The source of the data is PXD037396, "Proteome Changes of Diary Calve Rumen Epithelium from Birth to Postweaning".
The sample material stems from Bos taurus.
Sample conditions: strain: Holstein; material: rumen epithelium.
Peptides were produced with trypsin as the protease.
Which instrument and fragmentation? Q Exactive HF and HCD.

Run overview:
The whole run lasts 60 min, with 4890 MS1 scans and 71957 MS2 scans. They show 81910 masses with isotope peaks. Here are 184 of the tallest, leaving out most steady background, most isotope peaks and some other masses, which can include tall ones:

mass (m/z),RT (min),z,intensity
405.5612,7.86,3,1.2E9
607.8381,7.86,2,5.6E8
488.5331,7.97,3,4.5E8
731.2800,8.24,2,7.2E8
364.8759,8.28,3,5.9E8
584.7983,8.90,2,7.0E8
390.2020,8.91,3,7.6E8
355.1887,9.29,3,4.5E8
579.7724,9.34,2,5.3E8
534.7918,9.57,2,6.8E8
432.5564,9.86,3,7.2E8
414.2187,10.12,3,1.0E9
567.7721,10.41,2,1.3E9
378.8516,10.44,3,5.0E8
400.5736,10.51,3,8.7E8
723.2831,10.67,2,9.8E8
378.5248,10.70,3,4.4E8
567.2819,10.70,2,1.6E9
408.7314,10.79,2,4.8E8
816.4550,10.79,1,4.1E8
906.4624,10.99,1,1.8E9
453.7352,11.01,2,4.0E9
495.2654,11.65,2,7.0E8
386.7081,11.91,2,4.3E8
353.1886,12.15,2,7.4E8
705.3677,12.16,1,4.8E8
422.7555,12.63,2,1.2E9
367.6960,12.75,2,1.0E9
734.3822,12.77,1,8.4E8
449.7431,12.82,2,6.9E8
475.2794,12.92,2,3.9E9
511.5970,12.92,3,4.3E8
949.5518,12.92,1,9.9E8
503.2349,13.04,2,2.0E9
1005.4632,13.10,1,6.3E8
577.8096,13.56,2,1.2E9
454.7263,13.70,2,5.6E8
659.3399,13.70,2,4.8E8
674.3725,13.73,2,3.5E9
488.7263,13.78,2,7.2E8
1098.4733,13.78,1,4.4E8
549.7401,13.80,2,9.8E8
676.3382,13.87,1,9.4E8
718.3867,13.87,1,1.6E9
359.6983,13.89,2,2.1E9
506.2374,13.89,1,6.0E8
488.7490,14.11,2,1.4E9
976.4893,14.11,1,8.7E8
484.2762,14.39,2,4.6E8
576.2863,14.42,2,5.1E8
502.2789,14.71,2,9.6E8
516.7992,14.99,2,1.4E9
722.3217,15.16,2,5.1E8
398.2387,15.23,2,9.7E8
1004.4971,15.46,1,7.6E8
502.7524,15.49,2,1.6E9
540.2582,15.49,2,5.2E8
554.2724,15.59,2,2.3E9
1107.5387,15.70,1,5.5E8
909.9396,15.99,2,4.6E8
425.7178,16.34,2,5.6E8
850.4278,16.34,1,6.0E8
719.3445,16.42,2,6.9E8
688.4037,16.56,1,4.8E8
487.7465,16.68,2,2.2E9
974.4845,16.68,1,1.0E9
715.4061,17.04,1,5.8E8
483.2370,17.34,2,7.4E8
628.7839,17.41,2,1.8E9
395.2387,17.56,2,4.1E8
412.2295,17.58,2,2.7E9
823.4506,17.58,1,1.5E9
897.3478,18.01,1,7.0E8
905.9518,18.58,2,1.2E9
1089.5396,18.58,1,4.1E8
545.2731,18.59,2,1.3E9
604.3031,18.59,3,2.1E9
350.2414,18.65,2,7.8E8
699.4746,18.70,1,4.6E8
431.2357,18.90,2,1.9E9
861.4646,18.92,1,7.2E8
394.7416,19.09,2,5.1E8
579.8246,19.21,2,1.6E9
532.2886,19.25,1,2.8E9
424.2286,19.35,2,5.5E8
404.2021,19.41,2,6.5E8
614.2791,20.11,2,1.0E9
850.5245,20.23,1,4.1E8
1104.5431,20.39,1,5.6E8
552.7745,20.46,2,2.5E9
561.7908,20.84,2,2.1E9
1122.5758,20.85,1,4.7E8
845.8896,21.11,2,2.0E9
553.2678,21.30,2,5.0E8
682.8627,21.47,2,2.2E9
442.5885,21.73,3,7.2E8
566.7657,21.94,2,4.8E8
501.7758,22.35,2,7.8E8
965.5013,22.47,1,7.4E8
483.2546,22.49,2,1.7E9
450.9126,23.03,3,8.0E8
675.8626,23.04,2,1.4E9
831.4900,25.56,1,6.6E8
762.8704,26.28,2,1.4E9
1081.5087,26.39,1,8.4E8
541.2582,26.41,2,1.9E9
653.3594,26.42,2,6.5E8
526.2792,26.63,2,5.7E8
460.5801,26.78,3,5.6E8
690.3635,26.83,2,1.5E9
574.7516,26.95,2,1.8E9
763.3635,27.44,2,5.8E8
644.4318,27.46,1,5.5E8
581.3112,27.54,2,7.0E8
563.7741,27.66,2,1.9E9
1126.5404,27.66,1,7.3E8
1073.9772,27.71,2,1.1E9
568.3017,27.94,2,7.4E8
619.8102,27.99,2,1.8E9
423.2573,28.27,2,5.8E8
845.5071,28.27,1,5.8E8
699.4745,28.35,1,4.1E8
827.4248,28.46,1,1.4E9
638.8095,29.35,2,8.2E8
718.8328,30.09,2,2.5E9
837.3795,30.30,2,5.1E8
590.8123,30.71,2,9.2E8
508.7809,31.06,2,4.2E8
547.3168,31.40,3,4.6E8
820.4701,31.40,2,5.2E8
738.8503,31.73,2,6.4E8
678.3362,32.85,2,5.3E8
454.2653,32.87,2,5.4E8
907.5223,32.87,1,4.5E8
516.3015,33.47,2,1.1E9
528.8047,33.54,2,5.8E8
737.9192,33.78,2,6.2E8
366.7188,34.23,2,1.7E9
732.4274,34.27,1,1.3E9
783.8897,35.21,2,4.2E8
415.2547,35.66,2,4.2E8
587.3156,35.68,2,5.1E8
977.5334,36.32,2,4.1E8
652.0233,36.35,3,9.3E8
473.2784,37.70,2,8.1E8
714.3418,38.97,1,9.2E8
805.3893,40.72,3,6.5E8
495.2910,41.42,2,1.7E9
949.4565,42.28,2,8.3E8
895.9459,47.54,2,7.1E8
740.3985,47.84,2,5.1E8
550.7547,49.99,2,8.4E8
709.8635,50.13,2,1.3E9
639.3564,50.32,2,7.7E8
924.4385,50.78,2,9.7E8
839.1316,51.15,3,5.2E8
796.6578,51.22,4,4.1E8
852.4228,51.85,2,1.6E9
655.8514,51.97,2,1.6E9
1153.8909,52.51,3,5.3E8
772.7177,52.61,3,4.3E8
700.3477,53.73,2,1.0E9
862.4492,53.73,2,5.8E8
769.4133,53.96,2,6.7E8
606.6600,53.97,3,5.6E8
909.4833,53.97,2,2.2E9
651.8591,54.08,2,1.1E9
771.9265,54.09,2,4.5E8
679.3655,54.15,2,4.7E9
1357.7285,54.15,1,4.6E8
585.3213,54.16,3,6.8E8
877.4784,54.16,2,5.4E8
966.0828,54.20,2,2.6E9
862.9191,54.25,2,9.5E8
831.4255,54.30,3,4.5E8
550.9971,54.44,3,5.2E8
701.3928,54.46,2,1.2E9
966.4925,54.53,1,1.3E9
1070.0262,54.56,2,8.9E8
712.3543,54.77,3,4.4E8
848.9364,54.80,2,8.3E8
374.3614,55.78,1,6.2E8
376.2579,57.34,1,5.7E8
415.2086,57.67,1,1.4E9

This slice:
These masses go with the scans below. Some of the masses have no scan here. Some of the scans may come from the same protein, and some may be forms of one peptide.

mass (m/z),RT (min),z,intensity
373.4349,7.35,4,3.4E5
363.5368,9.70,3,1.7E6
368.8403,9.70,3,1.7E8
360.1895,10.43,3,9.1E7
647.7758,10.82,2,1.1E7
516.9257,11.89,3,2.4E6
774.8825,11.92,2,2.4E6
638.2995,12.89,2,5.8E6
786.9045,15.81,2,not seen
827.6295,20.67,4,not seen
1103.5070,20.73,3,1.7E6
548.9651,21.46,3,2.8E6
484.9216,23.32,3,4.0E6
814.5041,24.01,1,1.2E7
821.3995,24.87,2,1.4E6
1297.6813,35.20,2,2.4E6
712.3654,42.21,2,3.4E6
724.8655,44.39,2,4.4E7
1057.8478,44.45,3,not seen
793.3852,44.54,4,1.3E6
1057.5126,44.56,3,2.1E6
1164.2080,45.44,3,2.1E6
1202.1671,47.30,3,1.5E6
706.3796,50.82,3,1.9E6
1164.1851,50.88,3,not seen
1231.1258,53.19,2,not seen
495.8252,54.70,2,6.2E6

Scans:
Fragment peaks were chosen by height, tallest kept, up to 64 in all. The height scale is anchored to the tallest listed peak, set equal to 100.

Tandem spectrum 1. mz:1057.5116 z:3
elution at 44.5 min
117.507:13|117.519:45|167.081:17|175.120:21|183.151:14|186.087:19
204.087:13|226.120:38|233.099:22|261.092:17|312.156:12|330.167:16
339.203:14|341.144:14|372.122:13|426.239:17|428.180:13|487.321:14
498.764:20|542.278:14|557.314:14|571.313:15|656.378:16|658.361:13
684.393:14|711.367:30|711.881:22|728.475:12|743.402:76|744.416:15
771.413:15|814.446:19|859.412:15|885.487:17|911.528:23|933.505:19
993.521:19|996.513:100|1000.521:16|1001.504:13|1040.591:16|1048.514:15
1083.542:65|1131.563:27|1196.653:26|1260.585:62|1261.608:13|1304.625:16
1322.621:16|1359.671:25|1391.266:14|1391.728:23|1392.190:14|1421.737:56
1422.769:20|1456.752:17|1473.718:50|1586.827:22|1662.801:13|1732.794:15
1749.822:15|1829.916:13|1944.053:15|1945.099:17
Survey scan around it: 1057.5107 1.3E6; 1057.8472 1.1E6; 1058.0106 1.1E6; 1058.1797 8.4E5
Best candidate: EMEPLGWIHTQPNESPQLSPQDVTTHAK
Estimated confidence: 0.90
From: Pre-mRNA-processing-splicing factor 8 (PRPF8, A7Z025)
Peak assignments:
- y9+, 996.51
- y10+, 1083.54
- y13+, 1421.74
- y13++, 711.37
- y11+, 1196.65
- a2+, 233.10
- y9++, 498.76
- internal-SPQL, 426.24
- b2+, 261.09
- b11+, 1322.62
- y6+, 656.38
- b11-H2O+, 1304.63
- b15+, 1749.82
- y7+, 771.41
- b15-NH3+, 1732.79
- y5+, 557.31
- y10++, 542.28
- internal-PQL, 339.20
- internal-PNES, 428.18
- b14+, 1662.80
- b3-H2O+, 372.12

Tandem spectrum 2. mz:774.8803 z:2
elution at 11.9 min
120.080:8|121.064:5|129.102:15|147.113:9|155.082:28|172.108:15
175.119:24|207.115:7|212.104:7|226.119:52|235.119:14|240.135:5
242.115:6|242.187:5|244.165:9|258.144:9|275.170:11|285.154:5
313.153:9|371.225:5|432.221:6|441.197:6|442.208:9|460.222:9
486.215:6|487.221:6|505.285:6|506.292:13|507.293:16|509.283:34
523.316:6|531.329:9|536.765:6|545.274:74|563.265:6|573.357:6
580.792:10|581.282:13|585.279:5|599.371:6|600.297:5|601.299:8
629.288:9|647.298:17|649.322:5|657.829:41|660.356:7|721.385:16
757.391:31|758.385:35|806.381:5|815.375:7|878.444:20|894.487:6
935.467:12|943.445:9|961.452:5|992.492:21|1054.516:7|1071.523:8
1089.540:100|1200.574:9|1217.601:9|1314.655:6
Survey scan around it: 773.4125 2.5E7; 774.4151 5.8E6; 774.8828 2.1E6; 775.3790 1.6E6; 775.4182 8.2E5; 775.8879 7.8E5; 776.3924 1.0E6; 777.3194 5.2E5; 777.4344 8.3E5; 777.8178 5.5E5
Best candidate: FSPGAPGGPGSQPHQK
Estimated confidence: 0.99
From: Zyxin (ZYX, F6PUM3)
Peak assignments:
- y11+, 1089.54
- y11++, 545.27
- internal-QP, 226.12
- y14++, 657.83
- y4+, 509.28
- internal-PG, 155.08
- y10+, 992.49
- y8+, 878.44
- y1-H2O+, 129.10
- internal-PH, 235.12
- y9+, 935.47
- y2+, 275.17
- y12++, 580.79
- b5+, 460.22
- y2-NH3+, 258.14
- b14-NH3++, 629.29
- b5-H2O+, 442.21
- internal-SQP, 313.15
- y13-NH3+, 1200.57
- y1+, 147.11
- y13+, 1217.60
- immonium F, 120.08
- y11-H2O+, 1071.52
- a2+, 207.12
- internal-PGG, 212.10
- y14+, 1314.66
- y11-NH3++, 536.77
- a5+, 432.22
- internal-SPG, 242.12
- y13-H2O++, 600.30
- y14-NH3++, 649.32

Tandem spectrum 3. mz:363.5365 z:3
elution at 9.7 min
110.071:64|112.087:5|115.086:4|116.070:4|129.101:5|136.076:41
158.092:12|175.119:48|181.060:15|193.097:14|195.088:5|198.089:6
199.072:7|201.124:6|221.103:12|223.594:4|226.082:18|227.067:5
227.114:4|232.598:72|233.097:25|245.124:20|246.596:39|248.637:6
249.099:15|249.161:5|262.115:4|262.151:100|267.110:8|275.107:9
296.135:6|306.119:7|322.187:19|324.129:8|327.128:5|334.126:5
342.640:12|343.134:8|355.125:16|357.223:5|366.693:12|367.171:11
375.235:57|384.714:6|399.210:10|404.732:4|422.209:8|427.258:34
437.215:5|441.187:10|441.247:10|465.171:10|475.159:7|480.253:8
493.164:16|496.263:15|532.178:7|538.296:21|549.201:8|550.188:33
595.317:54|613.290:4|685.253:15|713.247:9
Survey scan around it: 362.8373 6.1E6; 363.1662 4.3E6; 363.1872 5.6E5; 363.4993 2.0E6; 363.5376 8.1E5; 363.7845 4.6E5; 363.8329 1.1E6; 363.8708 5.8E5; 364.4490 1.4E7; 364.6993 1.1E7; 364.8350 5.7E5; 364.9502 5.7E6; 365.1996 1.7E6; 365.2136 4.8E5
Best candidate: ASHALLPSHR
Estimated confidence: 0.98
From: Apoptotic chromatin condensation inducer 1 (ACIN1, A0ABI0NNR2)
Peak assignments:
- immonium H, 110.07
- y1+, 175.12
- y4+, 496.26
- y1-NH3+, 158.09
- b4+, 367.17
- y3+, 399.21
- b5+, 480.25
- b3+, 296.14
- y4++, 248.64
- immonium R-NH3, 112.09

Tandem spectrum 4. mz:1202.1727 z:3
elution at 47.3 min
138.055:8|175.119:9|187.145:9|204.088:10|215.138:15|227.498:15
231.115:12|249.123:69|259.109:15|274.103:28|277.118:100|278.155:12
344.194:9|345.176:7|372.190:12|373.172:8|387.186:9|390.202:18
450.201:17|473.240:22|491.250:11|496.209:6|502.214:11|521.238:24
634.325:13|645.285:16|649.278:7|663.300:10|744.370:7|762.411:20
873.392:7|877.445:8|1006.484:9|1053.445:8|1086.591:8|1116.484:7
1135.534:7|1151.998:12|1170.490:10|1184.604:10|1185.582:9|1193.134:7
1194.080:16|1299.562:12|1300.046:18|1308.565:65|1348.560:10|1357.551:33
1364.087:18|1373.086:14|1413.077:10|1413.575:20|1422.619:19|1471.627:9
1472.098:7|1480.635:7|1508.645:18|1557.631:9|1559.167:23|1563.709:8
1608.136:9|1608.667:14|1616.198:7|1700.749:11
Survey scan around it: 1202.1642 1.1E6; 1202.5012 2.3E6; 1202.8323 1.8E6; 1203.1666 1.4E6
Best candidate: EFITGDVEPTDAESEWHS[+79.9663]ETEEEDKLAGDMK
Estimated confidence: 0.75
Next best: EFITGDVEPTDAESEWHSET[+79.9663]EEEDKLAGDMK, probability 0.15; EFITGDVEPTDAES[+79.9663]EWHSETEEEDKLAGDMK, probability 0.05
The doubt is over which residue is modified.
From: Nucleosome assembly protein 1-like 4 (NAP1L4, Q2TA40)
Peak assignments (top candidate):
- b2+, 277.12
- a2+, 249.12
- y23-H3PO4++, 1308.57
- y23++, 1357.55
- internal-TGD, 274.10
- y5+, 521.24
- y28-H3PO4++, 1559.17
- b4-H2O+, 473.24
- y24-NH3++, 1413.58
- y7+, 762.41
- y25-H3PO4++, 1422.62
- y27-H3PO4++, 1508.65
- b3+, 390.20
- y4+, 450.20
- b6-H2O+, 645.29
- b2-H2O+, 259.11
- internal-IT, 215.14
- y24-H3PO4++, 1373.09
- y6+, 634.33
- y2+, 278.16
- b3-H2O+, 372.19
- y20-H3PO4++, 1152.00
- internal-EEDK, 502.21
- b4+, 491.25
- y15-H3PO4+, 1700.75
- y24-H2O++, 1413.08
- y23-H2O++, 1348.56
- b6+, 663.30
- y25++, 1471.63
- y9+, 1006.48
- y27++, 1557.63
- y28++, 1608.14
- internal-ITGD, 387.19
- internal-IT-CO, 187.15
- y14-H3PO4+, 1563.71
- internal-EDK, 373.17
- y8+, 877.45
- y10+, 1135.53
- b7-H2O+, 744.37
- y19-H3PO4++, 1116.48
- b8-H2O+, 873.39

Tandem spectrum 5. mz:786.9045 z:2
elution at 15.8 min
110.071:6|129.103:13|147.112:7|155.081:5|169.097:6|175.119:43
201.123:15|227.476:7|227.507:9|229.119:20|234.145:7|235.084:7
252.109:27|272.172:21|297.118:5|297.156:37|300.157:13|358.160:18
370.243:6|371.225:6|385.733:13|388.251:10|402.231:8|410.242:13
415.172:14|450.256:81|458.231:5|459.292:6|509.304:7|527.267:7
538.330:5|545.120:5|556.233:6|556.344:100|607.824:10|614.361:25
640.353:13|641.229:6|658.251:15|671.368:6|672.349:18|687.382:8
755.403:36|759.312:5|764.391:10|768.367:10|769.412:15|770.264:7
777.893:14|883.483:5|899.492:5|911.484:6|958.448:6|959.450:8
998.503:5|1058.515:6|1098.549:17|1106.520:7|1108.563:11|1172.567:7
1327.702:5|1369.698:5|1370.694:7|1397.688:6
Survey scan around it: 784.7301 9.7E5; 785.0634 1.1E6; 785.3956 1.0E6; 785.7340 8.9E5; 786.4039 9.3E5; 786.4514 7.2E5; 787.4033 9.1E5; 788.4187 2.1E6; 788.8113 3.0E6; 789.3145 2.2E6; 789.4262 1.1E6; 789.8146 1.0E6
Best candidate: VEEVTDERPQTIR with an M+1 precursor
Estimated confidence: 0.99
From: Apoptotic chromatin condensation inducer 1 (ACIN1, A0ABI0NNR2)
Peak assignments:
- y7++, 450.26
- y1+, 175.12
- y5+, 614.36
- b2+, 229.12
- b3+, 358.16
- y11++, 672.35
- y9-NH3+, 1098.55
- a2+, 201.12
- precursor-NH3++, 777.89
- y6++, 385.73
- y10++, 607.82
- b8+ 13C, 959.45
- a12+ 13C, 1370.69
- b12+, 1397.69
- b8+, 958.45
- a12+, 1369.70

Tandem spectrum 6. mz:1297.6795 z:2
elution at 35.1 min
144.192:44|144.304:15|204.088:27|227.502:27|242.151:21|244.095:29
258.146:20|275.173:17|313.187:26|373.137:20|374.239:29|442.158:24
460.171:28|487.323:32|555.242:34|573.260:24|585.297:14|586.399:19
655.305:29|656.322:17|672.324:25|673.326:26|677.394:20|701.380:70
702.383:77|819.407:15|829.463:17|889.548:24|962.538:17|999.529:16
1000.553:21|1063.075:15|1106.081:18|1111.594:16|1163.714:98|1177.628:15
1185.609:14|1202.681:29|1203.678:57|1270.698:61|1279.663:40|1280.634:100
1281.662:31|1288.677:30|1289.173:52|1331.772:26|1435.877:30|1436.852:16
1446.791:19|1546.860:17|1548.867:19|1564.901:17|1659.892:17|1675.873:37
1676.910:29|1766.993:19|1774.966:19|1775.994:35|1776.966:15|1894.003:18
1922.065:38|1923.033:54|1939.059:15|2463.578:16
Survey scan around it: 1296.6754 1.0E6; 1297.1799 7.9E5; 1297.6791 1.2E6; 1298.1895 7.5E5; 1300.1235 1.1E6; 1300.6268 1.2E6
Best candidate: AVAAASGGAGDAMESGKPGPVQVVLVQK
Estimated confidence: 0.90
From: ATL3 protein (ATL3, A5PJD6)
Peak assignments:
- y11+, 1163.71
- precursor-NH3++, 1289.17
- y4+, 487.32
- precursor-H2O++, 1288.68
- y14+, 1435.88
- internal-AGD, 244.10
- y3+, 374.24
- b4+, 313.19
- b3+, 242.15
- y2-NH3+, 258.15
- y5+, 586.40
- y17+, 1766.99
- y23++, 1106.08
- y15+, 1564.90
- y2+, 275.17
- y19+, 1939.06
- b8+, 585.30

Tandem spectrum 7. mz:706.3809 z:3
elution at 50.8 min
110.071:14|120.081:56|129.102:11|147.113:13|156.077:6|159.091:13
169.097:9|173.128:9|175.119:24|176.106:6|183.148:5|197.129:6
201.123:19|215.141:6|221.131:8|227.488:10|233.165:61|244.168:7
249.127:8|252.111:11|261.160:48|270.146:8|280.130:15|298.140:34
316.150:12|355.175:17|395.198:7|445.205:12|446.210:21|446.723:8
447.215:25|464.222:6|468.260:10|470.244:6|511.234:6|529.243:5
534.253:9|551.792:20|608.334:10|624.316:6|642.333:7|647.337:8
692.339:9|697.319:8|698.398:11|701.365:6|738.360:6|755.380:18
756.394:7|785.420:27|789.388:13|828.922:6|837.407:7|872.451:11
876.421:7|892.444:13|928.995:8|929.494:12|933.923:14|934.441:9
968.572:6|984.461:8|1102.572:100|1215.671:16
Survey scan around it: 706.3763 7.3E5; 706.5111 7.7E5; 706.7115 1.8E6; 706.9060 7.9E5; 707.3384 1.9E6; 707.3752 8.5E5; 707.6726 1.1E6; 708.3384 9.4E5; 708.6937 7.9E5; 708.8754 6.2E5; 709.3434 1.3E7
Best candidate: LFLSSPAWLPLHGVEHSAR
Estimated confidence: 0.99
From: SKI2 subunit of superkiller complex (SKIC2, A0ABI0P467)
Peak assignments:
- y10+, 1102.57
- a2+, 233.17
- immonium F, 120.08
- b2+, 261.16
- y14++, 785.42
- y1+, 175.12
- y10++, 551.79
- internal-LS, 201.12
- y7+, 755.38
- internal-PAW, 355.18
- y11+, 1215.67
- immonium H, 110.07
- y8+, 892.44
- immonium W, 159.09
- y17++ 13C, 929.49
- y16++, 872.45
- internal-PAWL, 468.26
- y11++, 608.33
- internal-PA, 169.10
- internal-LS-CO, 173.13
- y17++, 929.00
- y8++, 446.72
- y4+, 470.24
- y7-NH3+, 738.36

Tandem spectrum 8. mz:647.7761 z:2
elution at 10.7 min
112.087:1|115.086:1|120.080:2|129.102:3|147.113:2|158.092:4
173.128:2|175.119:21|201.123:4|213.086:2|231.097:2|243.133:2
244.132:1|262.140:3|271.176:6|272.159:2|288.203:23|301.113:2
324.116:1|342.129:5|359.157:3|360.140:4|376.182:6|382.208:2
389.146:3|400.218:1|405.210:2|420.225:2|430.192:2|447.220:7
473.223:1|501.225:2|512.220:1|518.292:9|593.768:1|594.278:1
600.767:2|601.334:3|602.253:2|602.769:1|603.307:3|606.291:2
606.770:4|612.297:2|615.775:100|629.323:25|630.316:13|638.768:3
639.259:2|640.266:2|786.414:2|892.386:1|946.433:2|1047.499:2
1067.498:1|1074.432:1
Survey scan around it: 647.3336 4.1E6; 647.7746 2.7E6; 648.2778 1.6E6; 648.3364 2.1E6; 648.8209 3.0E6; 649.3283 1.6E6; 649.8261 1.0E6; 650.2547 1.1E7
Best candidate: C[+57.0215]STC[+57.0215]GQPITDR
Estimated confidence: 0.90
From: Zyxin (ZYX, F6PUM3)
Peak assignments:
- y1+, 175.12
- y1-NH3+, 158.09
- y5+, 601.33
- precursor-H2O++, 638.77
- y8+, 946.43
- precursor-NH3++, 639.26
- y9+, 1047.50
- y7+, 786.41
- immonium R-NH3, 112.09

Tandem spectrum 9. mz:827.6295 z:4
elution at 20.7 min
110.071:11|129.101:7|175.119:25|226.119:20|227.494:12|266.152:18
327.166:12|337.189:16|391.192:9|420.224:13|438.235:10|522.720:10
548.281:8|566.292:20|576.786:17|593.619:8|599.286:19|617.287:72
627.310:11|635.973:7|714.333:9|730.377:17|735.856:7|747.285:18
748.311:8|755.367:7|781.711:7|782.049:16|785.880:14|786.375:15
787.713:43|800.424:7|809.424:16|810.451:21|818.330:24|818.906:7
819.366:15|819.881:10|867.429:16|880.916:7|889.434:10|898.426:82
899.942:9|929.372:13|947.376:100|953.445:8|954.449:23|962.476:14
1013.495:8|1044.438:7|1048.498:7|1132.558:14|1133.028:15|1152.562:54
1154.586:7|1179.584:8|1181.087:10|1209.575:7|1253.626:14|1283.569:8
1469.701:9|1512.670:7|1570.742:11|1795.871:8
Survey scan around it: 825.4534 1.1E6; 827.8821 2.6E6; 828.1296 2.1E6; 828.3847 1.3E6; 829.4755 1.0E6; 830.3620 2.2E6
Best candidate: KC[+57.0215]EAEEAEPPAATQPQTSETPTSHLPESER
Estimated confidence: 0.99
From: Apoptotic chromatin condensation inducer 1 (ACIN1, A0ABI0NNR2)
Peak assignments:
- b8+, 947.38
- y16++, 898.43
- y5+, 617.29
- y10+, 1152.56
- y22+++, 787.71
- y1+, 175.12
- b7+, 818.33
- y8+, 954.45
- internal-PPAATQ, 566.29
- internal-QP, 226.12
- y16+++, 599.29
- internal-PPA, 266.15
- b6+, 747.29
- y6+, 730.38
- y10++, 576.79
- y7+, 867.43
- internal-PPAA, 337.19
- y14++ 13C, 786.38
- y14++, 785.88
- y11+, 1253.63
- y21++, 1132.56
- b8-H2O+, 929.37
- internal-TQP, 327.17
- y14+, 1570.74
- immonium H, 110.07
- y11++, 627.31
- y22++, 1181.09
- internal-PPAAT, 438.24
- b9++, 522.72
- y16-H2O++, 889.43
- y3+, 391.19
- y13+, 1469.70
- y16+, 1795.87
- b12+, 1283.57
- b14-NH3++, 748.31
- y17-H2O++, 953.45
- b14+, 1512.67
- y21+++, 755.37
- y19++, 1048.50
- b9+, 1044.44

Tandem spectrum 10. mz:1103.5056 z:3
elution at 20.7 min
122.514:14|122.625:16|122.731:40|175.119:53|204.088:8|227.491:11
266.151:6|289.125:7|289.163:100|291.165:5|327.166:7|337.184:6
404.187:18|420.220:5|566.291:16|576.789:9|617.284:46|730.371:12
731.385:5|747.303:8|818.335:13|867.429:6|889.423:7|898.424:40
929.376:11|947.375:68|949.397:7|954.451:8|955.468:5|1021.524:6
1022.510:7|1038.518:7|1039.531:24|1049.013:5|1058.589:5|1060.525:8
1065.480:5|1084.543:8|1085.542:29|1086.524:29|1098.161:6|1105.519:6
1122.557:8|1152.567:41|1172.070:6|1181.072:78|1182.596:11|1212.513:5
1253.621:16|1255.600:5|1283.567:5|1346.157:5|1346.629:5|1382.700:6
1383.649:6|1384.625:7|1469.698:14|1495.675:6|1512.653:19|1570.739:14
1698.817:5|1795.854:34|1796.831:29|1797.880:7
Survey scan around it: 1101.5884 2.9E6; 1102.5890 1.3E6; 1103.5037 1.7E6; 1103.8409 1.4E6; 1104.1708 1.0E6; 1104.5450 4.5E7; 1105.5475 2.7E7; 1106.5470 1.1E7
Best candidate: KC[+57.0215]EAEEAEPPAATQPQTSETPTSHLPESER with an M+1 precursor
Estimated confidence: 0.99
From: Apoptotic chromatin condensation inducer 1 (ACIN1, A0ABI0NNR2)
Peak assignments:
- y22++, 1181.07
- b8+, 947.38
- y1+, 175.12
- y5+, 617.28
- y10+, 1152.57
- y16++, 898.42
- y16+, 1795.85
- b14+, 1512.65
- y11+, 1253.62
- internal-PPAATQ, 566.29
- y13+, 1469.70
- y14+, 1570.74
- b7+, 818.34
- y6+, 730.37
- b8-H2O+, 929.38
- y10++, 576.79
- y8+, 954.45
- b6+, 747.30
- internal-TQP, 327.17
- y16-H2O++, 889.42
- b13+, 1384.63
- internal-PPA, 266.15
- y22-H2O++, 1172.07
- y7+, 867.43
- b12+, 1283.57
- y15+, 1698.82
- b11+, 1212.51

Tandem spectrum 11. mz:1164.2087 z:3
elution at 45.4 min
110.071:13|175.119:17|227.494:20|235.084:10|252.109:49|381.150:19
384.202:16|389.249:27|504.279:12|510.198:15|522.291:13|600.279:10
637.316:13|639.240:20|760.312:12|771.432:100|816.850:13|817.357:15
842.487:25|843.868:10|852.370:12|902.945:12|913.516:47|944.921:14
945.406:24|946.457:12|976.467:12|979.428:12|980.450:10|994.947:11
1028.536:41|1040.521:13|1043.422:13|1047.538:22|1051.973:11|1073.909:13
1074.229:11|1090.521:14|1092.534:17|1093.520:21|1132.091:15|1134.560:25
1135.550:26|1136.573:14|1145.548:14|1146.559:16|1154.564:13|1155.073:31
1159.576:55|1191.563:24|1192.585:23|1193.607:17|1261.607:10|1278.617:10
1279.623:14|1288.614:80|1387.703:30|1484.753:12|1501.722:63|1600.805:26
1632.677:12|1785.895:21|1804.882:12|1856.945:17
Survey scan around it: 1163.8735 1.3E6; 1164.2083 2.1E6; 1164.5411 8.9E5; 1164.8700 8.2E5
Best candidate: NHEEEM[+15.9949]KEFSNQLAGQVNVEM[+15.9949]DAAPGVDLTR
Estimated confidence: 0.90
Peak assignments:
- b2+, 252.11
- y3+, 389.25
- b5+, 639.24
- b3+, 381.15
- y1+, 175.12
- b13++ 13C, 817.36
- b4+, 510.20
- b16++, 944.92
- b8+, 1043.42
- immonium H, 110.07
- b13++, 816.85
- b13+, 1632.68
- y4+, 504.28
- b12++, 760.31
- b14++, 852.37
- b2-NH3+, 235.08
- b14-NH3++, 843.87

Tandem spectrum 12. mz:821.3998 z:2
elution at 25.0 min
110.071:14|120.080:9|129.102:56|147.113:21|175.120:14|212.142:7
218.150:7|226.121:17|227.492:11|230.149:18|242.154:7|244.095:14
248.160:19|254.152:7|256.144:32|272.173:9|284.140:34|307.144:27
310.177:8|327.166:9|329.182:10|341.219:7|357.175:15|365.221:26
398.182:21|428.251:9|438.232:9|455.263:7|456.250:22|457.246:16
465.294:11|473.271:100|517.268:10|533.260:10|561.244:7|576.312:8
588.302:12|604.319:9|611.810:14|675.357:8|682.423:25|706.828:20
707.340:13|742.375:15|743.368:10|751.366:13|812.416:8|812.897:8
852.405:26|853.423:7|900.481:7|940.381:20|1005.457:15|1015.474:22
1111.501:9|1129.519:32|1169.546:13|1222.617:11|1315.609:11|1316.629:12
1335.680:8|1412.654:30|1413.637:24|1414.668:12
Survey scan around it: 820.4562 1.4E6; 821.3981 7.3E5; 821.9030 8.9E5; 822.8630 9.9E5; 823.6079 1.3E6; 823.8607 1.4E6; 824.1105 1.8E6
Best candidate: TKPWNYTYDPQTK
Estimated confidence: 0.99
From: glycogenin glucosyltransferase (GYG1, A0A3Q1M6X0)
Peak assignments:
- y4+, 473.27
- y1-H2O+, 129.10
- y9+, 1129.52
- y11+, 1412.65
- y7+, 852.41
- y4-NH3+, 456.25
- y8+, 1015.47
- internal-PWN, 398.18
- y1+, 147.11
- y11++, 706.83
- y2+, 248.16
- b2+, 230.15
- y6+, 751.37
- b9+, 1169.55
- y5+, 588.30
- y10+, 1315.61
- y9-H2O+, 1111.50
- internal-PQT, 327.17
- b3-NH3+, 310.18
- precursor-NH3++, 812.90
- b2-H2O+, 212.14
- y4-H2O+, 455.26
- internal-PWNY, 561.24

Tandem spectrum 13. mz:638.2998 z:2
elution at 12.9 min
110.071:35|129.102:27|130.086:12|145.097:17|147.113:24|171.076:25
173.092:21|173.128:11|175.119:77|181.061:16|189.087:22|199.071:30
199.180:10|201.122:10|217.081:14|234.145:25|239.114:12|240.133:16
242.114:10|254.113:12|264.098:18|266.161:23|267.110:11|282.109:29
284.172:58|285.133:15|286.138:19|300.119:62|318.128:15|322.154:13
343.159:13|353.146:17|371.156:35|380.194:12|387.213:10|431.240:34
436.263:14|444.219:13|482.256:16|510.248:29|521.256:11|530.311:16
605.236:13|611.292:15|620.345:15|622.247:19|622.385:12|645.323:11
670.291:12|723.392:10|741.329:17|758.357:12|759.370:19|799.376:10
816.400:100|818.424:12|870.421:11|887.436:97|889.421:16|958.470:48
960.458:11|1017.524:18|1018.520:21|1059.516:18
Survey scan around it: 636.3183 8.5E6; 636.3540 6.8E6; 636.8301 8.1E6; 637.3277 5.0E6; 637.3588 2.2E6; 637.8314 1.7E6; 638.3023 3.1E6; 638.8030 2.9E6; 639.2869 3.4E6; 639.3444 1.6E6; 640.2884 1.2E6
Best candidate: ESTAAGNDVFHK
Estimated confidence: 0.99
From: Chloride intracellular channel protein 3 (CLIC3, A6QL90)
Peak assignments:
- y7+, 816.40
- y8+, 887.44
- b3-H2O+, 300.12
- y2+, 284.17
- y9+, 958.47
- immonium H, 110.07
- b4-H2O+, 371.16
- y3+, 431.24
- b2-H2O+, 199.07
- y1-H2O+, 129.10
- y1+, 147.11
- y2-H2O+, 266.16
- a2+, 189.09
- internal-TA, 173.09
- y6+, 759.37
- y10+, 1059.52
- internal-TA-CO, 145.10
- y4+, 530.31
- b3+, 318.13
- internal-FH, 285.13
- b2+, 217.08
- y8++, 444.22
- y1-NH3+, 130.09
- y6++, 380.19
- y5+, 645.32
- y8-NH3+, 870.42
- y10-H2O++, 521.26
- y7-NH3+, 799.38

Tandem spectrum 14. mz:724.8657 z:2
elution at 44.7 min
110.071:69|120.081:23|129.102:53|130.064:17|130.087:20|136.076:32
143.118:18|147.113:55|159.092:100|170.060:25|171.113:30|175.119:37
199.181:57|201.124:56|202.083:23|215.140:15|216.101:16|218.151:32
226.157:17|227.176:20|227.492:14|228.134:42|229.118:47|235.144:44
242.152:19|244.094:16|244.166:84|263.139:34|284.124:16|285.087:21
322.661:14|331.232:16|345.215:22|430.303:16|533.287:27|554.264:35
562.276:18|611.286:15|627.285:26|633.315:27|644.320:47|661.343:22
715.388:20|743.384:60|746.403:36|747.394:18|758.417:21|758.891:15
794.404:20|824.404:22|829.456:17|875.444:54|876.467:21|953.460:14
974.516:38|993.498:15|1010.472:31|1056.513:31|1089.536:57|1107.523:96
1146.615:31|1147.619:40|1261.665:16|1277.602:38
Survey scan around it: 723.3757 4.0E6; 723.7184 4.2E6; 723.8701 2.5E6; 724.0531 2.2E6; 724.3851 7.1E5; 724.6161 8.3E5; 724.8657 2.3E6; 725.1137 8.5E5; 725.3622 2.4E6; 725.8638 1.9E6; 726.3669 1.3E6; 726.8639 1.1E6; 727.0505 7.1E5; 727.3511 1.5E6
Best candidate: DLLPGEYVQMAGR
Estimated confidence: 0.99
From: SKI2 subunit of superkiller complex (SKIC2, A0ABI0P467)
Peak assignments:
- y10+, 1107.52
- a2+, 201.12
- y6-NH3+, 644.32
- b2+, 229.12
- y1+, 175.12
- y10++, 554.26
- immonium Y, 136.08
- y9+, 1010.47
- y7+, 824.40
- y6+, 661.34
- y5+, 562.28
- internal-PGE, 284.12
- y8+, 953.46
- y6-NH3++, 322.66
Probable co-eluting peptide: VAGMDVELTVEER [z=2] - b2+ 171.11, b3+ 228.13, y5+ 633.32, y6+ 746.40, y7+ 875.44, y8+ 974.52, y9+ 1089.54, y11+ 1277.60

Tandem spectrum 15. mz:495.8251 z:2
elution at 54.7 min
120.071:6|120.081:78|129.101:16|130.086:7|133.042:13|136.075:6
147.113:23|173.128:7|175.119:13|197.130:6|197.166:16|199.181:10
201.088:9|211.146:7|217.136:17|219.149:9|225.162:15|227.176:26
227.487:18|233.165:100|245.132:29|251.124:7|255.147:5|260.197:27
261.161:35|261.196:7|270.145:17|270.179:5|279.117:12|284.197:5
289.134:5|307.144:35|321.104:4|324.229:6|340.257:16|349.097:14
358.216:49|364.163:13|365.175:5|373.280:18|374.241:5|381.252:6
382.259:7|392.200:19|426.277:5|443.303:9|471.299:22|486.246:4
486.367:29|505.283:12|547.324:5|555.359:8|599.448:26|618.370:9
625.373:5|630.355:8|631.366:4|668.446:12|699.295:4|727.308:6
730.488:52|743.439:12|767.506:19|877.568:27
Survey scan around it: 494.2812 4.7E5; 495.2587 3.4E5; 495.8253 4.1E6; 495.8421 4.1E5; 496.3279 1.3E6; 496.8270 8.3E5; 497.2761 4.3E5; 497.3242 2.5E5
Best candidate: LFMILLLK
Estimated confidence: 0.99
From: Chloride intracellular channel protein 3 (CLIC3, A6QL90)
Peak assignments:
- a2+, 233.17
- immonium F, 120.08
- y6+, 730.49
- internal-MIL, 358.22
- b2+, 261.16
- internal-MI, 245.13
- y4+, 486.37
- y7+, 877.57
- y2+, 260.20
- internal-IL, 227.18
- y5+, 599.45
- y1+, 147.11
- internal-MILL, 471.30
- b3+, 392.20
- y3+, 373.28
- internal-MI-CO, 217.14
- y1-H2O+, 129.10
- internal-FM, 279.12
- b4+, 505.28
- internal-IL-CO, 199.18
- b5+, 618.37
- y1-NH3+, 130.09
- internal-FM-CO, 251.12

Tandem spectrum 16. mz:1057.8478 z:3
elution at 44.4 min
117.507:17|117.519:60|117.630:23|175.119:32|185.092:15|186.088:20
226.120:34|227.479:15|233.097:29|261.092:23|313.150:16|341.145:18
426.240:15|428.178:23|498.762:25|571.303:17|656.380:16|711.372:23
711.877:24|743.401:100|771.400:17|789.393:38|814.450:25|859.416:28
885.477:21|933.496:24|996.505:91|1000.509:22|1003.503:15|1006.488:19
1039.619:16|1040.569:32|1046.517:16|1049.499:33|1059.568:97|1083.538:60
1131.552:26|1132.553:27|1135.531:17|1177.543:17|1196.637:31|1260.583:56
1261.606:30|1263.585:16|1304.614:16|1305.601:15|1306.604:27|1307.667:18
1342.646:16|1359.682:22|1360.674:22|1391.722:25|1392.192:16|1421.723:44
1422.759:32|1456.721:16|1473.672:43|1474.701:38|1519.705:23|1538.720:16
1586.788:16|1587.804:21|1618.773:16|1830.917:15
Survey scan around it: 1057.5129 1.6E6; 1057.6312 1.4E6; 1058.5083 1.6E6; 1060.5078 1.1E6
Best candidate: EMEPLGWIHTQPNESPQLSPQDVTTHAK with an M+1 precursor
Estimated confidence: 0.85
Next best: something else, probability 0.15
From: Pre-mRNA-processing-splicing factor 8 (PRPF8, A7Z025)
Peak assignments:
- y9+, 996.51
- y10+, 1083.54
- y13+, 1421.72
- y11+, 1196.64
- a2+, 233.10
- b11-NH3+ 13C, 1306.60
- y9++, 498.76
- y13++ 13C, 711.88
- internal-PNES, 428.18
- y13++, 711.37
- b2+, 261.09
- y12-NH3+, 1307.67
- internal-PNE, 341.15
- y7+, 771.40
- y6+, 656.38
- b11-H2O+, 1304.61
- internal-SPQ, 313.15
- b11-NH3+, 1305.60
- y17-H2O+, 1830.92

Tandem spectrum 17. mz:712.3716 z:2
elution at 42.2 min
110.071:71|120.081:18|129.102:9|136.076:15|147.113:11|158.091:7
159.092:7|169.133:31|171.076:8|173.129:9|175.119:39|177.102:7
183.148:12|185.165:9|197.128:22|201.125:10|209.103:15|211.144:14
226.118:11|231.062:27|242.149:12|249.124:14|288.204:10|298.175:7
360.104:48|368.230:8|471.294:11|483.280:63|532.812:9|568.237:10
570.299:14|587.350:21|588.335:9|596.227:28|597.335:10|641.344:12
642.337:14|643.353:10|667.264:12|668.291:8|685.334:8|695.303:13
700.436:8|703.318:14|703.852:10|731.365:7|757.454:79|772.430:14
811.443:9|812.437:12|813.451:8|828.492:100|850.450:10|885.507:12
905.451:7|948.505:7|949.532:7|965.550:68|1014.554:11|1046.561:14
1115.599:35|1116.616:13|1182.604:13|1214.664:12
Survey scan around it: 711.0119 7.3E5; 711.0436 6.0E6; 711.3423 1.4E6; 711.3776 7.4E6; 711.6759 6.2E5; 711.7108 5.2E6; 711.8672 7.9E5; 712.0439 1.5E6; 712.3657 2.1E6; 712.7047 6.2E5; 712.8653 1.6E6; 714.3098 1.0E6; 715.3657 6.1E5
Best candidate: DDEVHAGLGELLR
Estimated confidence: 0.90
From: Serpin H1 (SERPINH1, Q2KJH6)
Peak assignments:
- y8+, 828.49
- y7+, 757.45
- immonium H, 110.07
- y9+, 965.55
- y9++, 483.28
- b3+, 360.10
- y1+, 175.12
- b5+, 596.23
- b2+, 231.06
- y5+, 587.35
- internal-HA, 209.10
- b6+, 667.26
- internal-AGL, 242.15
- precursor-NH3++, 703.85
- a5+, 568.24
- y2+, 288.20
- y11++, 597.34
- y10++, 532.81
- y11-H2O++, 588.34
- y6+, 700.44
- y1-NH3+, 158.09
Probable co-eluting peptide: IPVTELEVVQAAR [z=2] - b2+ 211.14, y7+ 772.43, y9+ 1014.55, y10+ 1115.60, y11+ 1214.66

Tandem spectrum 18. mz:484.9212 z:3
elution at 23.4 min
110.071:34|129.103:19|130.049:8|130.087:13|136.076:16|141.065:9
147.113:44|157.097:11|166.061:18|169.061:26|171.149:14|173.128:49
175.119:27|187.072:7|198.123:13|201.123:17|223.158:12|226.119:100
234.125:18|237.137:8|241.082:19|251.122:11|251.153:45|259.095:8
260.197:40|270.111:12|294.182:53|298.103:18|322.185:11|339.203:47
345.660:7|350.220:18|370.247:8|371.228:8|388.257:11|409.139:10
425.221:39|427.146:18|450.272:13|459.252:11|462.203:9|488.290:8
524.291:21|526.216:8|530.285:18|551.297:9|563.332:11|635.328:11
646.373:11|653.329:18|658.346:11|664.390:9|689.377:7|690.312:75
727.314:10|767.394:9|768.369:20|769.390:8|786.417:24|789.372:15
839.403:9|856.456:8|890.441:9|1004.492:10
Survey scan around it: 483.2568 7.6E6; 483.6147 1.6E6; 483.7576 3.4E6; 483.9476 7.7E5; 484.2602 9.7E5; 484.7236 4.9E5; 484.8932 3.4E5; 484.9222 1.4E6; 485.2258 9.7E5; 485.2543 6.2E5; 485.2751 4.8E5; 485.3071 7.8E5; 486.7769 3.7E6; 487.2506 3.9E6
Best candidate: LHVVNTVC[+57.0215]AHFR
Estimated confidence: 0.99
From: Chloride intracellular channel protein 3 (CLIC3, A6QL90)
Peak assignments:
- y5+, 690.31
- b2+, 251.15
- immonium H, 110.07
- y1+, 175.12
- b3+, 350.22
- y4+, 530.29
- y6+, 789.37
- a2+, 223.16
- b5+, 563.33
- y2+, 322.19
- y3+, 459.25
- b6-H2O+, 646.37
- y8+, 1004.49
- b6+, 664.39
- y7+, 890.44
- y5++, 345.66

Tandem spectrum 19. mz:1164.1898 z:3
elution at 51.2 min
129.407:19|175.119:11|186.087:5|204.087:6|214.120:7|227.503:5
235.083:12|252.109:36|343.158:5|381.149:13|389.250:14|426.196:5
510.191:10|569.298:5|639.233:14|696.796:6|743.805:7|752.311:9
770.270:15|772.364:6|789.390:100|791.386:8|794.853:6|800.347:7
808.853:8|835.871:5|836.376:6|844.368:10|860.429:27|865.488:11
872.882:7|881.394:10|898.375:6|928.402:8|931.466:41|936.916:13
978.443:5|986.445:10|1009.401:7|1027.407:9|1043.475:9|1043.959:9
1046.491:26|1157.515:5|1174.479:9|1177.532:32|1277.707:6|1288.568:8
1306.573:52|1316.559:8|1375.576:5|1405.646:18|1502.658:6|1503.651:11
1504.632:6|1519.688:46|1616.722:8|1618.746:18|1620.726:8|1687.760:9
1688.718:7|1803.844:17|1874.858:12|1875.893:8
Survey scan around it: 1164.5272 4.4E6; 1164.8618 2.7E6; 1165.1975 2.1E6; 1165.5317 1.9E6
Same precursor as scan 11, but 6 min later. A modification may sit on another residue here, which would move the fragments between the two sites. The peaks in common include that scan's b2+, b3+, b4+, b5+, y1+ and y3+.
Best candidate: NHEEEMKEFSNQLAGQVNVEM[+15.9949]DAAP[+15.9949]GVDLTR
Estimated confidence: 0.65
Next best: something else, probability 0.35
Peak assignments:
- y12+, 1306.57
- y14+, 1519.69
- b2+, 252.11
- y11+, 1177.53
- y13+, 1405.65
- y15+, 1618.75
- y17+, 1803.84
- b6+, 770.27
- b5+, 639.23
- y3+, 389.25
- b16++, 936.92
- b3+, 381.15
- b2-NH3+, 235.08
- y18+, 1874.86
- y1+, 175.12
- y14-NH3+ 13C, 1503.65
- b17++, 986.45
- b14++, 844.37
- b4+, 510.19
- b9+, 1174.48
- b14+, 1687.76
- b18++, 1043.48
- b12++, 752.31
- b8+, 1027.41
- b13++, 808.85
- b13+, 1616.72
- b22++, 1288.57
- b16-NH3++, 928.40
- b8-H2O+, 1009.40
- b15++, 872.88
- b12-NH3++, 743.81
- internal-VN, 214.12
- b13-NH3++, 800.35
- b7+, 898.38
- y14-NH3+, 1502.66
- b14-NH3++ 13C, 836.38
- b20++, 1157.52
- internal-GQ, 186.09
- internal-NVE, 343.16
- b14-NH3++, 835.87
- b11+, 1375.58

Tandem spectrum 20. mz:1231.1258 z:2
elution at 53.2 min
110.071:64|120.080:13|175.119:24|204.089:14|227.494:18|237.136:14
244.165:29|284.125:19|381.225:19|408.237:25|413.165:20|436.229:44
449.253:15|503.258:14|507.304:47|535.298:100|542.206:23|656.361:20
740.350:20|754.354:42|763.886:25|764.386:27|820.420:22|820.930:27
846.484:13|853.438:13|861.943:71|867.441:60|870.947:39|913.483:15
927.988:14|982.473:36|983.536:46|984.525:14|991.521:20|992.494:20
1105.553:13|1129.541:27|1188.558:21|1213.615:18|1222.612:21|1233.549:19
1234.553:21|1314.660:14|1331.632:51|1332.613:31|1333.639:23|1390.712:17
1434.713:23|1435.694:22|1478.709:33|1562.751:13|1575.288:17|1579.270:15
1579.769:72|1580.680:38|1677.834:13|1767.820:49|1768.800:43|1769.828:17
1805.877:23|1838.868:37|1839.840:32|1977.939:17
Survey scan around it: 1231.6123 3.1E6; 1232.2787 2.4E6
Best candidate: no reliable match

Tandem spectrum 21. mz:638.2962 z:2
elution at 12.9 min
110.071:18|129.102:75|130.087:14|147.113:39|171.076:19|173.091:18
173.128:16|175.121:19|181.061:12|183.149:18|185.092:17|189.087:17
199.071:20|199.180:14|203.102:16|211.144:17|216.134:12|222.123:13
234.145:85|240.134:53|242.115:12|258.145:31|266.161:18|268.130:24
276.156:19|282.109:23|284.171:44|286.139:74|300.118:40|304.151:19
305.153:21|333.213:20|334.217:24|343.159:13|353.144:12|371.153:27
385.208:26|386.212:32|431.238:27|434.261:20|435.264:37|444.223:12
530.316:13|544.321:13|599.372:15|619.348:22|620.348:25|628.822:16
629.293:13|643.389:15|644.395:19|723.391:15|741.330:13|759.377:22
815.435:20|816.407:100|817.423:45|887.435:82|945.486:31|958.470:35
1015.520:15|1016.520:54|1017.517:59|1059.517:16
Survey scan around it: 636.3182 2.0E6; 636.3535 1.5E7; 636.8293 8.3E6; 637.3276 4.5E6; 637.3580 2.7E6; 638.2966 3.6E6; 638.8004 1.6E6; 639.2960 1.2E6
Same precursor as scan 13 and at about the same time. Shared peaks include that scan's y3+, y4+, y6+, y7+, y8+, y8++, y9+ and y10+.
Best candidate: ESTAAGNDVFHK
Estimated confidence: 0.90
From: Chloride intracellular channel protein 3 (CLIC3, A6QL90)
Peak assignments:
- y7+, 816.41
- y8+, 887.44
- y1-H2O+, 129.10
- y2+, 284.17
- b3-H2O+, 300.12
- y1+, 147.11
- y9+, 958.47
- y3+, 431.24
- b4-H2O+, 371.15
- y6+, 759.38
- b2-H2O+, 199.07
- y2-H2O+, 266.16
- immonium H, 110.07
- a2+, 189.09
- y10+, 1059.52
- y1-NH3+, 130.09
- y4+, 530.32
- precursor-H2O++, 629.29
- y8++, 444.22

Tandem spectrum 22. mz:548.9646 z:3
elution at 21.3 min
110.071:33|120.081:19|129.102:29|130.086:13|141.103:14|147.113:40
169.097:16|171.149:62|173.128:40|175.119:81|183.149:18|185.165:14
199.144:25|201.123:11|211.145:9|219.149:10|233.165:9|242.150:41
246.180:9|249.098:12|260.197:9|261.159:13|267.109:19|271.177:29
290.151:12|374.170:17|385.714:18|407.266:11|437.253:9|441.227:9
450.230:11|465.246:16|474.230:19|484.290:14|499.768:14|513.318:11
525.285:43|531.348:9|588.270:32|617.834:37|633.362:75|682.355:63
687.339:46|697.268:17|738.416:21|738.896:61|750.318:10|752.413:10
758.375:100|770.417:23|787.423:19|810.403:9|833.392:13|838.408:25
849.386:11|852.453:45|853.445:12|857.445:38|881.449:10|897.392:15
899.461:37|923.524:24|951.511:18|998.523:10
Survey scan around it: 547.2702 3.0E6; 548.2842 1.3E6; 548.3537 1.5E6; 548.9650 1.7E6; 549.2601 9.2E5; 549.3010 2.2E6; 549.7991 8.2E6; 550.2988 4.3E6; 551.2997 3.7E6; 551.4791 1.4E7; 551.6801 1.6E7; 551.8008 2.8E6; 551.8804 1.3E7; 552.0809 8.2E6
Best candidate: APLEHELGREPQLR
Estimated confidence: 0.90
From: Chloride intracellular channel protein 3 (CLIC3, A6QL90)
Peak assignments:
- y1+, 175.12
- y11++, 682.36
- y12++, 738.90
- y13+++, 525.29
- y10++, 617.83
- immonium H, 110.07
- y2-NH3+, 271.18
- y13++, 787.42
- b2+, 169.10
- a2+, 141.10
- y4+, 513.32

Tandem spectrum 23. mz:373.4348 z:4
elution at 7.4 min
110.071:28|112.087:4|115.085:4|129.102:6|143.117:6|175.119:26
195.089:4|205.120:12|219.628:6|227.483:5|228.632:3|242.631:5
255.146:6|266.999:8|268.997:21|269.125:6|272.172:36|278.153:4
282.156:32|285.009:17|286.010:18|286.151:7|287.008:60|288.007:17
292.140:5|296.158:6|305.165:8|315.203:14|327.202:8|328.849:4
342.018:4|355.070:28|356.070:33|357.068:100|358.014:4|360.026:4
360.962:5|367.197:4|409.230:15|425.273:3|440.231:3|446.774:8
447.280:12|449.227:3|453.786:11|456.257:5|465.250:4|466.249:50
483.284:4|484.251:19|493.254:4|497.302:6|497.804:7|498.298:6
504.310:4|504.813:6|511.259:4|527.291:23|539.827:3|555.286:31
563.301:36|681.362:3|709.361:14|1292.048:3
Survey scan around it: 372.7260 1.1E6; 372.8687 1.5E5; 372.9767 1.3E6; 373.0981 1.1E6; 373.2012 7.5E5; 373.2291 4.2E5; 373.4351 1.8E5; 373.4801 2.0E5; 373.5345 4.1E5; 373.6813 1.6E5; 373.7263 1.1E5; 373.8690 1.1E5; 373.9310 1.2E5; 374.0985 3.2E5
Best candidate: GLEAM[+15.9949]SHSVPGHPR
Estimated confidence: 0.90
From: Dymeclin (DYM, A0AAA9U1A8)
Peak assignments:
- y4+, 466.25
- y5+, 563.30
- y2+, 272.17
- y5++, 282.16
- immonium H, 110.07
- y1+, 175.12
- y3+, 409.23
- y3++, 205.12
- a2+, 143.12
- y8+++, 296.16
- y2-NH3+, 255.15
- internal-PGH, 292.14
- immonium R-NH3, 112.09
- y4-NH3+, 449.23

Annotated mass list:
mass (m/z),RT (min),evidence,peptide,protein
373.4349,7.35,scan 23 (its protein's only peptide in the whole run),GLEAM[+15.9949]SHSVPGHPR,DYM (rests on one peptide)
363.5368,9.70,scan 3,ASHALLPSHR,ACIN1
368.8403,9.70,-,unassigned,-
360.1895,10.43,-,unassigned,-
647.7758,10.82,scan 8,C[+57.0215]STC[+57.0215]GQPITDR,ZYX
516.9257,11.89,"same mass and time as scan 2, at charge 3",FSPGAPGGPGSQPHQK,ZYX
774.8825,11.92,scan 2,FSPGAPGGPGSQPHQK,ZYX
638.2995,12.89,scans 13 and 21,ESTAAGNDVFHK,CLIC3
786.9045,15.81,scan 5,VEEVTDERPQTIR with an M+1 precursor,ACIN1
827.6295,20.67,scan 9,KC[+57.0215]EAEEAEPPAATQPQTSETPTSHLPESER,ACIN1
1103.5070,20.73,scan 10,KC[+57.0215]EAEEAEPPAATQPQTSETPTSHLPESER with an M+1 precursor,ACIN1
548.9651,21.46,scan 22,APLEHELGREPQLR,CLIC3
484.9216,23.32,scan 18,LHVVNTVC[+57.0215]AHFR,CLIC3
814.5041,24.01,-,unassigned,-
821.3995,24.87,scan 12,TKPWNYTYDPQTK,GYG1
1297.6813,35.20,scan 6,AVAAASGGAGDAMESGKPGPVQVVLVQK,ATL3
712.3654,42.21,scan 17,DDEVHAGLGELLR,SERPINH1
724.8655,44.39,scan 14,DLLPGEYVQMAGR,SKIC2
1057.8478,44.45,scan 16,EMEPLGWIHTQPNESPQLSPQDVTTHAK with an M+1 precursor,PRPF8
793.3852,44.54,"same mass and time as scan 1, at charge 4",EMEPLGWIHTQPNESPQLSPQDVTTHAK,PRPF8
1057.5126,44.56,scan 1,EMEPLGWIHTQPNESPQLSPQDVTTHAK,PRPF8
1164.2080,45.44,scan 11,NHEEEM[+15.9949]KEFSNQLAGQVNVEM[+15.9949]DAAPGVDLTR,-
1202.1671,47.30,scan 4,EFITGDVEPTDAESEWHS[+79.9663]ETEEEDKLAGDMK (site uncertain),NAP1L4
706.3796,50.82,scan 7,LFLSSPAWLPLHGVEHSAR,SKIC2
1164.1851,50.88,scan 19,NHEEEMKEFSNQLAGQVNVEM[+15.9949]DAAP[+15.9949]GVDLTR (uncertain),-
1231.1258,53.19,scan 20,unassigned,-
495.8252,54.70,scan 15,LFMILLLK,CLIC3

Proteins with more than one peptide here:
- Scans 2 and 8: 2 peptides of Zyxin (ZYX, F6PUM3). These scans cover residues 321-336 and 486-496 of its 612 residues.
- Scans 3, 5, 9 and 10: 3 peptides of Apoptotic chromatin condensation inducer 1 (ACIN1, A0ABI0NNR2). These scans cover residues 316-328, 554-563 and 725-754 of its 1334 residues.
- Scans 7 and 14: 2 peptides of SKI2 subunit of superkiller complex (SKIC2, A0ABI0P467). These scans cover residues 61-79 and 691-703 of its 1246 residues.
- Scans 13, 15, 18, 21 and 22: 4 peptides of Chloride intracellular channel protein 3 (CLIC3, A6QL90). These scans cover residues 29-36, 101-112, 145-158 and 181-192 of its 237 residues.